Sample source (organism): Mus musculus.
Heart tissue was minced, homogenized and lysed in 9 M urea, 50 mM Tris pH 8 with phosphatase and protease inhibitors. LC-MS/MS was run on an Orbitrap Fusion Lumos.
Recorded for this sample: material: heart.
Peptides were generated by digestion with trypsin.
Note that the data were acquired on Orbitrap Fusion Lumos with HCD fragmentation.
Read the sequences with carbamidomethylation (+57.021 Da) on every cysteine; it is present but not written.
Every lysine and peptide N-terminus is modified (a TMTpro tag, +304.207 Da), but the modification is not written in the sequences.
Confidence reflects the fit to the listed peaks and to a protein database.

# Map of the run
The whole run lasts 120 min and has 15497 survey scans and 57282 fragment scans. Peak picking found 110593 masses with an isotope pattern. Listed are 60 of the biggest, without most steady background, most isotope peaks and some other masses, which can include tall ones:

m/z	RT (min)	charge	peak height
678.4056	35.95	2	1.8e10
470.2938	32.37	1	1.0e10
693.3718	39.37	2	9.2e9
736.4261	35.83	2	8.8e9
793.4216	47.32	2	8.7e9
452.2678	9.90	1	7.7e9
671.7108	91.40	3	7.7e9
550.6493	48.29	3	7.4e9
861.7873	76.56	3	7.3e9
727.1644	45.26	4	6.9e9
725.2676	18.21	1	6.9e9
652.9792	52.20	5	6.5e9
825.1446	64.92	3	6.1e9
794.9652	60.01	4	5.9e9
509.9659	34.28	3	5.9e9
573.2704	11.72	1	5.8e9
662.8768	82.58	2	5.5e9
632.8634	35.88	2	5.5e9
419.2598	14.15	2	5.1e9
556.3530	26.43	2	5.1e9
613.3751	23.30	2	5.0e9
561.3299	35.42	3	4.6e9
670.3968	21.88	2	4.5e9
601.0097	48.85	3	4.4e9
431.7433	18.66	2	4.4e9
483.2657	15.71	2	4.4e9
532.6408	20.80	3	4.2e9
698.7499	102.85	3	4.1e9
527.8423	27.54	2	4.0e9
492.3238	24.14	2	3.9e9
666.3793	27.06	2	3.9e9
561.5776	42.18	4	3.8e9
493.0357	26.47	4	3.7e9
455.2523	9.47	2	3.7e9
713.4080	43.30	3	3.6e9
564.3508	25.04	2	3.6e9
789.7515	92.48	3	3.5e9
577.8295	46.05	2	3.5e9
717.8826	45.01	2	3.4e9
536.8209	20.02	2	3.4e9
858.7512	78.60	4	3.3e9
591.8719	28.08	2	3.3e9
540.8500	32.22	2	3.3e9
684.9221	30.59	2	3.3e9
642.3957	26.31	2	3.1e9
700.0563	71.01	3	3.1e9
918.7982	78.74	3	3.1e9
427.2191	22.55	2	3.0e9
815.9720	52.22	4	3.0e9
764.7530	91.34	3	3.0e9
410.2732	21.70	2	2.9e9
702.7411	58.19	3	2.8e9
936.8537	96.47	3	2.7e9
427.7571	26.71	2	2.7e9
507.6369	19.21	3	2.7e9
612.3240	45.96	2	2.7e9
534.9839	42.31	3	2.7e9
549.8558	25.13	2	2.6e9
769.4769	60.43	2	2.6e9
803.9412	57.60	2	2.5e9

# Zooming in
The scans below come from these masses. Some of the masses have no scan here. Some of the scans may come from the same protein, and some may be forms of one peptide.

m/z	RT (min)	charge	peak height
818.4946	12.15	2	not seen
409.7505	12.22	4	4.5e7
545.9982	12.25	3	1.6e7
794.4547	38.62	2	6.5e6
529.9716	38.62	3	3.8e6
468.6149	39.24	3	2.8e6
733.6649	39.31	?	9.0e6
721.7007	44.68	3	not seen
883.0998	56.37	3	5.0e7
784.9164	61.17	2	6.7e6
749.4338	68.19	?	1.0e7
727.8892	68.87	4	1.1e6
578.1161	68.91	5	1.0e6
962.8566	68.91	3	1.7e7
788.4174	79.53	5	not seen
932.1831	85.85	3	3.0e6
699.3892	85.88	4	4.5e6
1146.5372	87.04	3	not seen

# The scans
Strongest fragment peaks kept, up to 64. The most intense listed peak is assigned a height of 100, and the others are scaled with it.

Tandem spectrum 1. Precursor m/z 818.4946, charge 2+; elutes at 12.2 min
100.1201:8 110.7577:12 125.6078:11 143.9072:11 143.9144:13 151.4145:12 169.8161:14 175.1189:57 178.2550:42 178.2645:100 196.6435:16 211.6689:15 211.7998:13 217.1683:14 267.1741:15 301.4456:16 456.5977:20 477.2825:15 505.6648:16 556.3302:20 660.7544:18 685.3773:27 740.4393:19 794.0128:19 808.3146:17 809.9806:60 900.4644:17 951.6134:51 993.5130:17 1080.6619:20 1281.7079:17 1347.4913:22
Likeliest peptide: VKDEPQRR (90%)
Source protein: Non-histone chromosomal protein HMG-17 (Hmgn2, P09602)
Annotated peaks: {"175.1189": "y1", "556.3302": "y4", "685.3773": "y5", "809.9806": "precursor-NH3^2+", "951.6134": "b3", "1080.6619": "b4"}

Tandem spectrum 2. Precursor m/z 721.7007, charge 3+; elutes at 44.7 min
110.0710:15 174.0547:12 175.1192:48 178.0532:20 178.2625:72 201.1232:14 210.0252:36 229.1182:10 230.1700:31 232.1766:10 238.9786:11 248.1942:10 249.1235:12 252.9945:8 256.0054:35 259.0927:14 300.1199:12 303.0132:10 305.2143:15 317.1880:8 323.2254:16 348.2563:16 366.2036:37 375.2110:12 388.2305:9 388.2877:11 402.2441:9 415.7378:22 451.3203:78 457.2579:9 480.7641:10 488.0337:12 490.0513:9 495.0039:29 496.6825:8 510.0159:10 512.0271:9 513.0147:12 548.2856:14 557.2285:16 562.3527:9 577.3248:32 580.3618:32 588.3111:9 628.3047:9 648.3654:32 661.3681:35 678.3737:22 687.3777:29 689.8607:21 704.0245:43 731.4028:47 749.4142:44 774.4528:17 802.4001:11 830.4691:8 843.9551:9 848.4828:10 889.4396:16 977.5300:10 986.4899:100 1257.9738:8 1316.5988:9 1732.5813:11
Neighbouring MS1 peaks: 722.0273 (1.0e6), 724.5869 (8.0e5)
Likeliest peptide: SGGAATVEEAPSDVEAAAAR (99%)
Source protein: PDZ domain-containing protein GIPC3 (Gipc3, Q8R5M0)
Annotated peaks: {"175.1192": "y1", "300.1199": "internal PSD", "305.2143": "intact tag", "317.1880": "y3", "388.2305": "y4", "577.3248": "b4", "588.3111": "y6", "648.3654": "b5", "687.3777": "y7", "731.4028": "b6-H2O", "749.4142": "b6", "802.4001": "y8", "830.4691": "b7-H2O", "848.4828": "b7", "889.4396": "y9", "977.5300": "b8", "986.4899": "y10"}

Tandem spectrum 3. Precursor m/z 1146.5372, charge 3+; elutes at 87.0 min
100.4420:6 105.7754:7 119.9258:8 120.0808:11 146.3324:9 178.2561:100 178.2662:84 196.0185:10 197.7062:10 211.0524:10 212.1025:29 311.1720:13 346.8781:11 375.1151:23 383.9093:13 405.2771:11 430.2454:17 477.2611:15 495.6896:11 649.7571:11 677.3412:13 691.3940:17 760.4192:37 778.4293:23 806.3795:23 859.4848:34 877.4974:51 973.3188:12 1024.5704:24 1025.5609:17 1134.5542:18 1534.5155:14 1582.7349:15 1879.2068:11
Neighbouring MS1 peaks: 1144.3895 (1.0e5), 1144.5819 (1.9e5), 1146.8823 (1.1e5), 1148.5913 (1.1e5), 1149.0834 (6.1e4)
Likeliest peptide: GDITSVFCMTEPN[Deamidated]VSSSDATNIECTIQR (45%) or GDITSVFCMTEPNVSSSDATNIECTIQR selected as M+1 (40%)
Source protein: Acyl-CoA dehydrogenase family member 11 (Acad11, Q80XL6)
Annotated peaks (best match): {"120.0808": "imm F", "477.2611": "b2", "677.3412": "y5", "691.3940": "b4", "760.4192": "b5-H2O", "778.4293": "b5", "806.3795": "y6", "859.4848": "b6-H2O", "877.4974": "b6", "1024.5704": "b7", "1134.5542": "y9"}

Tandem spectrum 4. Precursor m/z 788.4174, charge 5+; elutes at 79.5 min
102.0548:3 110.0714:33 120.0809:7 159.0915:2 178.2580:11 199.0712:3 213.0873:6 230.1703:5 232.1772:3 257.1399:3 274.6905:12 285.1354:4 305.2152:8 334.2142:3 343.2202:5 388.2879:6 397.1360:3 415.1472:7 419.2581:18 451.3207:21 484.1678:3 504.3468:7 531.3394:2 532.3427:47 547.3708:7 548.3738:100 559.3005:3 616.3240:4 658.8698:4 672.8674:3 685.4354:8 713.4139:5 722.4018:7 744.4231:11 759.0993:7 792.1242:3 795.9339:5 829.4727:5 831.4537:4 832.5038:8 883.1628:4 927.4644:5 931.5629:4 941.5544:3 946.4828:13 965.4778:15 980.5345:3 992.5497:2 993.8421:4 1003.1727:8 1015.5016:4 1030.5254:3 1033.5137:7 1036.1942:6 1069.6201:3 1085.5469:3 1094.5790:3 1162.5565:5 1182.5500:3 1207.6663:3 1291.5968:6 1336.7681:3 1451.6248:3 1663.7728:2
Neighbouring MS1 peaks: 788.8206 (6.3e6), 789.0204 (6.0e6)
Likeliest peptide: NLPDSDSEECLVHGDFKLDNIVFHPK (99%)
Source protein: Acyl-CoA dehydrogenase family member 11 (Acad11, Q80XL6)
Annotated peaks: {"102.0548": "imm E", "110.0714": "imm H", "120.0809": "imm F", "213.0873": "internal PD", "257.1399": "internal FH-CO", "274.6905": "y2^2+", "285.1354": "internal FH", "305.2152": "intact tag", "343.2202": "y3^2+", "415.1472": "internal PDSD", "419.2581": "b1", "451.3207": "y1", "504.3468": "a2", "532.3427": "b2", "548.3738": "y2", "685.4354": "y3", "713.4139": "y13^3+", "744.4231": "b4", "759.0993": "y14^3+", "792.1242": "y15^3+", "831.4537": "b5", "832.5038": "y4", "883.1628": "y17^3+", "927.4644": "b19^3+", "931.5629": "y5", "946.4828": "b6", "965.4778": "b20^3+", "1003.1727": "b21^3+", "1015.5016": "b7-H2O", "1033.5137": "b7", "1036.1942": "b22^3+", "1069.6201": "y13^2+", "1162.5565": "b8", "1291.5968": "b9", "1451.6248": "b10", "1663.7728": "b12"}

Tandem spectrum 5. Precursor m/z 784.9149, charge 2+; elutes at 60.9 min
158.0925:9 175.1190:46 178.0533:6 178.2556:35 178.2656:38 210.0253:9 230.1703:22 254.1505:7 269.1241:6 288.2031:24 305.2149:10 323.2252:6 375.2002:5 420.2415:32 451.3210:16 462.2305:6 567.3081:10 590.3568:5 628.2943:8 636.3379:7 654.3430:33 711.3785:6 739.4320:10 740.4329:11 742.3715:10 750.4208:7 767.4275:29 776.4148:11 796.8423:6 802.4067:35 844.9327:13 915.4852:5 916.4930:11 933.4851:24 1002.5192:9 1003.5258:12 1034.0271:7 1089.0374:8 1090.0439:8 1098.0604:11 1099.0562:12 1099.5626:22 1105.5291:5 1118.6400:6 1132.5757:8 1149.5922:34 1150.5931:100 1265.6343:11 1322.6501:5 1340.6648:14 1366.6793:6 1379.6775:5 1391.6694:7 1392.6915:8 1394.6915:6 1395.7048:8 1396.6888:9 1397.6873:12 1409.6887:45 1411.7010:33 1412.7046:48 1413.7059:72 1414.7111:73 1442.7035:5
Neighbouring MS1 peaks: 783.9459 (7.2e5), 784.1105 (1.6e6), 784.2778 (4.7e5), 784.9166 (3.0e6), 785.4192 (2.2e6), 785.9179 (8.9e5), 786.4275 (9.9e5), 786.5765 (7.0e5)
Likeliest peptide: DFSIPGVSSAER (99%)
Source protein: Acyl-CoA dehydrogenase family member 11 (Acad11, Q80XL6)
Annotated peaks: {"158.0925": "y1-NH3", "175.1190": "y1", "254.1505": "internal PGV", "305.2149": "intact tag", "375.2002": "y3", "420.2415": "b1", "462.2305": "y4", "567.3081": "b2", "636.3379": "b3-H2O", "654.3430": "b3", "739.4320": "a4", "767.4275": "b4", "802.4067": "y8", "915.4852": "y9", "1002.5192": "y10", "1132.5757": "y11-NH3", "1149.5922": "y11"}

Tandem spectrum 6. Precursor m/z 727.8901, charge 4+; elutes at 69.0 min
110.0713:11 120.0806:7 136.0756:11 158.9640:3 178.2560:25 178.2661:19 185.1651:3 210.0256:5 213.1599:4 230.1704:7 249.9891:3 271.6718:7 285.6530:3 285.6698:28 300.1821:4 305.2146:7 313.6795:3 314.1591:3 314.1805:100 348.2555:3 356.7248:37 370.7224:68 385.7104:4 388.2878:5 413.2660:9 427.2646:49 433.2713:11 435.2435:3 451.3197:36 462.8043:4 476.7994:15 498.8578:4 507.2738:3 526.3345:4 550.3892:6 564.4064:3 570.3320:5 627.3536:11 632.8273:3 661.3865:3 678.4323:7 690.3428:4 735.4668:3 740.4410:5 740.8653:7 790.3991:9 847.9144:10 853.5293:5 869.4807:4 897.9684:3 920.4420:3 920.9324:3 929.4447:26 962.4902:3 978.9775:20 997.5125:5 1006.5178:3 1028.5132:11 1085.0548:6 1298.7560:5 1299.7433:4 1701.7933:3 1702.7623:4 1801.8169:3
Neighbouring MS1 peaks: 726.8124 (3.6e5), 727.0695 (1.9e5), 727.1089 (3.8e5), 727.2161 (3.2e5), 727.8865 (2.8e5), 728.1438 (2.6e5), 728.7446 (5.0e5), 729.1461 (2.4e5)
Likeliest peptide: GAHGIIVVYDVTDQESYANVK, carrying a sodium ion in place of a proton (+21.982 Da) at an undetermined site (90%)
Source protein: Ras-related protein Rab-1B (Rab1b, Q9D1G1)
Annotated peaks: {"110.0713": "imm H", "136.0756": "imm Y", "185.1651": "internal IV-CO", "213.1599": "internal IV", "285.6698": "b3^2+", "305.2146": "intact tag", "314.1805": "b4^2+", "370.7224": "b5^2+", "427.2646": "b6^2+", "433.2713": "b2", "451.3197": "y1", "476.7994": "b7^2+", "526.3345": "b8^2+", "550.3892": "y2", "570.3320": "b3", "627.3536": "b4", "690.3428": "y9^2+", "735.4668": "y4", "740.4410": "b5", "740.8653": "y10^2+", "790.3991": "y11^2+", "847.9144": "y12^2+", "853.5293": "b6", "897.9684": "b14^2+", "920.4420": "y13-H2O^2+", "920.9324": "y13-NH3^2+", "929.4447": "y13^2+", "962.4902": "b15^2+", "978.9775": "y14^2+", "1028.5132": "y15^2+", "1085.0548": "y16^2+"}

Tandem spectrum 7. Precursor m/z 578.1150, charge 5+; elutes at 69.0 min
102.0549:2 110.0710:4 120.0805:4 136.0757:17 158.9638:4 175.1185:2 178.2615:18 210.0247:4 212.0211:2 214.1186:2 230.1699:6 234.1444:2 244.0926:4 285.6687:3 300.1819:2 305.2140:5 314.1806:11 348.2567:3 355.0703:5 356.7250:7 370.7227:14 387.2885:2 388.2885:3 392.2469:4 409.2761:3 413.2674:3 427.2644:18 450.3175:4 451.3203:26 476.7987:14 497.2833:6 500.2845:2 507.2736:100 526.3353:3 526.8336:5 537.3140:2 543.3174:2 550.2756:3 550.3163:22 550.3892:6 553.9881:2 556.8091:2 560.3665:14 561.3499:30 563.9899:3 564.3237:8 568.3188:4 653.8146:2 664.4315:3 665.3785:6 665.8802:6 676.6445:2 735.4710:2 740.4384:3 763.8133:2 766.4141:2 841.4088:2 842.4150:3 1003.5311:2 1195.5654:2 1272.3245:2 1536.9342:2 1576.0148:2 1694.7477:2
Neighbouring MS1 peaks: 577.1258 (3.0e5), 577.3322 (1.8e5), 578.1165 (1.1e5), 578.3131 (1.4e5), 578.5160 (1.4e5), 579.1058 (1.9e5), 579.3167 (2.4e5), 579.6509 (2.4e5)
Compared with scan 6, the neutral mass is about 21.99 Da lighter. Shared peaks include that scan's b5, b5^2+, b6^2+, b7^2+, b8^2+, y1, y2 and y4.
Likeliest peptide: GAHGIIVVYDVTDQESYANVK (99%)
Source protein: Ras-related protein Rab-1B (Rab1b, Q9D1G1)
Annotated peaks: {"102.0549": "imm E", "110.0710": "imm H", "136.0757": "imm Y", "285.6687": "b3^2+", "305.2140": "intact tag", "314.1806": "b4^2+", "370.7227": "b5^2+", "427.2644": "b6^2+", "451.3203": "y1", "476.7987": "b7^2+", "526.3353": "b8^2+", "550.3892": "y2", "664.4315": "y3", "665.3785": "b10^2+", "665.8802": "b10^2+ 13C", "735.4710": "y4", "740.4384": "b5"}

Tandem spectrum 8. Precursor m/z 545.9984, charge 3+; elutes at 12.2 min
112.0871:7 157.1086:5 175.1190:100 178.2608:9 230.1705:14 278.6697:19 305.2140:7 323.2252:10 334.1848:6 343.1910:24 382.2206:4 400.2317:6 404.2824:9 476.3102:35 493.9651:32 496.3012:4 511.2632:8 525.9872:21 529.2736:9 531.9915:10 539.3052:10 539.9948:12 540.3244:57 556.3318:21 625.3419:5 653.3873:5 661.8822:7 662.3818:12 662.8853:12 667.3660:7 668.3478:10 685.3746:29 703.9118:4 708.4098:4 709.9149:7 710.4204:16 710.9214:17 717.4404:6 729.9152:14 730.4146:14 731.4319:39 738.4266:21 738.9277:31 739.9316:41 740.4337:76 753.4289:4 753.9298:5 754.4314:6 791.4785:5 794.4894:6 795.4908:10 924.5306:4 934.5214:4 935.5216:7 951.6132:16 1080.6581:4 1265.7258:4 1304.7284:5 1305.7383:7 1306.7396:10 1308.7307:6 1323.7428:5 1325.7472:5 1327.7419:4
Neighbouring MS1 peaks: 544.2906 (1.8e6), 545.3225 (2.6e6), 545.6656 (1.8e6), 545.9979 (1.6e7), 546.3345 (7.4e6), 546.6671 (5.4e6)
Same neutral mass as scan 1, at another charge and at about the same time. Recurring here: scan 1's b3, b4, y1, y4 and y5.
Likeliest peptide: VKDEPQRR (99%)
Source protein: Non-histone chromosomal protein HMG-17 (Hmgn2, P09602)
Annotated peaks: {"112.0871": "imm R-NH3", "157.1086": "y1-H2O", "175.1190": "y1", "278.6697": "y4^2+", "305.2140": "intact tag", "334.1848": "y5-H2O^2+", "343.1910": "y5^2+", "382.2206": "internal PQR", "404.2824": "b1", "476.3102": "b3^2+", "511.2632": "internal EPQR", "539.3052": "y4-NH3", "539.9948": "precursor-H2O^3+", "540.3244": "precursor-NH3^3+", "556.3318": "y4", "653.3873": "b6^2+", "667.3660": "y5-H2O", "668.3478": "y5-NH3", "685.3746": "y5", "731.4319": "b7^2+", "951.6132": "b3", "1080.6581": "b4"}

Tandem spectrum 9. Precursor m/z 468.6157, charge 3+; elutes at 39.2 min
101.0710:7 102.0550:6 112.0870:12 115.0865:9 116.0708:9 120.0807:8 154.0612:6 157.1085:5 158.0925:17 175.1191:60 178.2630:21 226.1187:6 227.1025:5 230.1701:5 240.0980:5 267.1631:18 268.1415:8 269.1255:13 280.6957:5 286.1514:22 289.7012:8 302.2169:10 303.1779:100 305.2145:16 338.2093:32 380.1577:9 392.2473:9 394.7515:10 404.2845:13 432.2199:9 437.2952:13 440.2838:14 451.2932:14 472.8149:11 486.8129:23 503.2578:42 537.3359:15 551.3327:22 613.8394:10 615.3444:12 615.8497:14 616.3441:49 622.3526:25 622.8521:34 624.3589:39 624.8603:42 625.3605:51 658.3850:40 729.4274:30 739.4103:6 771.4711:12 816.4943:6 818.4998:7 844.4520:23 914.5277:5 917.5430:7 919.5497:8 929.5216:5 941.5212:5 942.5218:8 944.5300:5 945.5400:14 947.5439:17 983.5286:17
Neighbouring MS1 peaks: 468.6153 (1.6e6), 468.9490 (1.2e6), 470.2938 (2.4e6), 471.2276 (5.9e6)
Likeliest peptide: VRDLLAEQR (99%)
Source protein: Protein THEM6 (Them6, Q80ZW2)
Annotated peaks: {"101.0710": "imm Q", "102.0550": "imm E", "112.0870": "imm R-NH3", "157.1085": "y1-H2O", "158.0925": "y1-NH3", "175.1191": "y1", "280.6957": "b2^2+", "286.1514": "y2-NH3", "303.1779": "y2", "305.2145": "intact tag", "338.2093": "b3^2+", "394.7515": "b4^2+", "404.2845": "b1", "432.2199": "y3", "451.2932": "b5^2+", "486.8129": "b6^2+", "503.2578": "y4", "551.3327": "b7^2+", "616.3441": "y5", "658.3850": "b3-NH3", "729.4274": "y6", "771.4711": "b4-NH3", "844.4520": "y7", "983.5286": "y8-NH3"}

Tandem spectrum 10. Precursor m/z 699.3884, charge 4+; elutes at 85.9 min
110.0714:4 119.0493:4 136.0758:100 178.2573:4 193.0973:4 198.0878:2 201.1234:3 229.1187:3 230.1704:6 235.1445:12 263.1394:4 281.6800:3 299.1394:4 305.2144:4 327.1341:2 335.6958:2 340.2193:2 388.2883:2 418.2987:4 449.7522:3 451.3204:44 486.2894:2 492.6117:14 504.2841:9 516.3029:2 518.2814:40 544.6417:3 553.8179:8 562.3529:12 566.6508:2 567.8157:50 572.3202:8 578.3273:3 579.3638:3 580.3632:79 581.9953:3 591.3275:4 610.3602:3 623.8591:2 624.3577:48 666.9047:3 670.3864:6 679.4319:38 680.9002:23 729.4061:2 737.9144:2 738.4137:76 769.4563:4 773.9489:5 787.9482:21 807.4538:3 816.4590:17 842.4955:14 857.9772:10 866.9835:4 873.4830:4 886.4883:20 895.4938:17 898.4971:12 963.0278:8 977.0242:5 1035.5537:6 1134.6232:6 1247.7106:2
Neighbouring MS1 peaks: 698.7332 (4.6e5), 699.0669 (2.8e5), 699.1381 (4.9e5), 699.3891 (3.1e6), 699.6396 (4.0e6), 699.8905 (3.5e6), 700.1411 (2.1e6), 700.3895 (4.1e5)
Likeliest peptide: LHDVEHVLIDVGTGYYVEK (99%)
Source protein: Prefoldin subunit 5 (Pfdn5, Q9WU28)
Annotated peaks: {"110.0714": "imm H", "136.0758": "imm Y", "201.1234": "internal VE-CO", "229.1187": "internal VE", "235.1445": "internal YV-CO", "263.1394": "internal YV", "281.6800": "y2-H2O^2+", "299.1394": "internal YY-CO", "305.2144": "intact tag", "327.1341": "internal YY", "335.6958": "b3^2+", "340.2193": "y3^2+", "418.2987": "b1", "449.7522": "b5^2+", "451.3204": "y1", "492.6117": "b10^3+", "518.2814": "b6^2+", "544.6417": "b12^3+", "562.3529": "y2-H2O", "567.8157": "b7^2+", "578.3273": "b13^3+", "580.3632": "y2", "624.3577": "b8^2+", "670.3864": "b3", "679.4319": "y3", "680.9002": "b9^2+", "729.4061": "b10-H2O^2+", "738.4137": "b10^2+", "769.4563": "b4", "787.9482": "b11^2+", "807.4538": "b12-H2O^2+", "816.4590": "b12^2+", "842.4955": "y4", "857.9772": "b13-H2O^2+", "866.9835": "b13^2+", "886.4883": "b14-H2O^2+", "895.4938": "b14^2+", "898.4971": "b5", "977.0242": "b15^2+", "1035.5537": "b6", "1134.6232": "b7", "1247.7106": "b8"}

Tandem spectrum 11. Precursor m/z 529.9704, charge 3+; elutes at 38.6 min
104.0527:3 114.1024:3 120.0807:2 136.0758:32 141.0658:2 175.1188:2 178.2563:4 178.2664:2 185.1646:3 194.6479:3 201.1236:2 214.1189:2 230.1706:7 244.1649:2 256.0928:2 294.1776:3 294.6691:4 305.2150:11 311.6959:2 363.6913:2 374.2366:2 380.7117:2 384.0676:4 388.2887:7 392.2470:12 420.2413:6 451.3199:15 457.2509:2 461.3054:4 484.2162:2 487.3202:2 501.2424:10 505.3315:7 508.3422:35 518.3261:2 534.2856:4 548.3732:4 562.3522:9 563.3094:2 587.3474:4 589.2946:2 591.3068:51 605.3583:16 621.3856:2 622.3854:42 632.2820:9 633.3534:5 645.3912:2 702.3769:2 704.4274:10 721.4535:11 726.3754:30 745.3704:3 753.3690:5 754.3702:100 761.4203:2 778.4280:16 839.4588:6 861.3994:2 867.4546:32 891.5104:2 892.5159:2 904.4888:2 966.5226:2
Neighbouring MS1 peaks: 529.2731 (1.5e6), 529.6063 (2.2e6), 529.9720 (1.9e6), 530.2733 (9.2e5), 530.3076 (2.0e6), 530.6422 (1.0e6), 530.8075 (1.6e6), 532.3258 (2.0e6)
Likeliest peptide: DGGGYIVNGK (99%)
Source protein: Acyl-CoA dehydrogenase family member 11 (Acad11, Q80XL6)
Annotated peaks: {"136.0758": "imm Y", "214.1189": "internal VN", "305.2150": "intact tag", "311.6959": "y3^2+", "392.2470": "a1", "420.2413": "b1", "451.3199": "y1", "508.3422": "y2", "534.2856": "b3", "563.3094": "a4", "591.3068": "b4", "605.3583": "y3-NH3", "622.3854": "y3", "704.4274": "y4-NH3", "721.4535": "y4", "726.3754": "a5", "754.3702": "b5", "839.4588": "a6", "867.4546": "b6", "966.5226": "b7"}

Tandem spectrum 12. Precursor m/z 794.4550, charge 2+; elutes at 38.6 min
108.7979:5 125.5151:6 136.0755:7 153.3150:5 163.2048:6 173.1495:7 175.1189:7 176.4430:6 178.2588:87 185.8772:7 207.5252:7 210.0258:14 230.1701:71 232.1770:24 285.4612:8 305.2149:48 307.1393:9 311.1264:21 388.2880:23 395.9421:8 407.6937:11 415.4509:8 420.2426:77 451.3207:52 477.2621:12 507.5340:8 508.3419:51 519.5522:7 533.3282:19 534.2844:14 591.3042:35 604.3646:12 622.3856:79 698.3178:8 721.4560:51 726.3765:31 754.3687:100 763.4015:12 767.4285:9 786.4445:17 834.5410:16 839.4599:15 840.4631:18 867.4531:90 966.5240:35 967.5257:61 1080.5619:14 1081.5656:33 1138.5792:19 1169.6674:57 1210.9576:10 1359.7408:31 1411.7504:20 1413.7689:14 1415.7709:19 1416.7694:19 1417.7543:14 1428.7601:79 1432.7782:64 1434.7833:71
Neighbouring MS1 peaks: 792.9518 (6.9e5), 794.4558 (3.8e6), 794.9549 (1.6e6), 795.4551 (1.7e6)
Same neutral mass as scan 11, in a different charge state and at about the same time. Recurring here: that scan's b4, b5, b6, b7, y1, y2, y3 and y4.
Likeliest peptide: DGGGYIVNGK (99%)
Source protein: Acyl-CoA dehydrogenase family member 11 (Acad11, Q80XL6)
Annotated peaks: {"136.0755": "imm Y", "305.2149": "intact tag", "420.2426": "b1", "451.3207": "y1", "477.2621": "b2", "508.3419": "y2", "534.2844": "b3", "591.3042": "b4", "622.3856": "y3", "721.4560": "y4", "726.3765": "a5", "754.3687": "b5", "834.5410": "y5", "839.4599": "a6", "867.4531": "b6", "966.5240": "b7", "1080.5619": "b8"}

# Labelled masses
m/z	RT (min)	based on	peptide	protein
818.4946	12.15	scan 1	VKDEPQRR	Hmgn2
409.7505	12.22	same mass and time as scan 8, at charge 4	VKDEPQRR	Hmgn2
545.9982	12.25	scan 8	VKDEPQRR	Hmgn2
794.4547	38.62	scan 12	DGGGYIVNGK	Acad11
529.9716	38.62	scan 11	DGGGYIVNGK	Acad11
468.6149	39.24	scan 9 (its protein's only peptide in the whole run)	VRDLLAEQR	Them6 (rests on one peptide)
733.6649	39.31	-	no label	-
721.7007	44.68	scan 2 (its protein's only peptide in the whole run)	SGGAATVEEAPSDVEAAAAR	Gipc3 (rests on one peptide)
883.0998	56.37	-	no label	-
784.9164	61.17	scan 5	DFSIPGVSSAER	Acad11
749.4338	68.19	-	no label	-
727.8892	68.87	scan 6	GAHGIIVVYDVTDQESYANVK + a sodium ion in place of a proton (+21.982 Da) (site open)	Rab1b
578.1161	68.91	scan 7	GAHGIIVVYDVTDQESYANVK	Rab1b
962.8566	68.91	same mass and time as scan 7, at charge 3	GAHGIIVVYDVTDQESYANVK	Rab1b
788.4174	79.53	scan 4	NLPDSDSEECLVHGDFKLDNIVFHPK	Acad11
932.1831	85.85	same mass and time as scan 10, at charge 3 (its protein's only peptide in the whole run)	LHDVEHVLIDVGTGYYVEK	Pfdn5 (rests on one peptide)
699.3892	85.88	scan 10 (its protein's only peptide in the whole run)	LHDVEHVLIDVGTGYYVEK	Pfdn5 (rests on one peptide)
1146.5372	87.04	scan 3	GDITSVFCMTEPN[Deamidated]VSSSDATNIECTIQR (uncertain)	Acad11

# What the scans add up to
- Scans 3, 4, 5, 11 and 12: 4 peptides of Acyl-CoA dehydrogenase family member 11 (Acad11, Q80XL6). These scans cover residues 129-140, 206-231 and 497-534 of its 779 residues.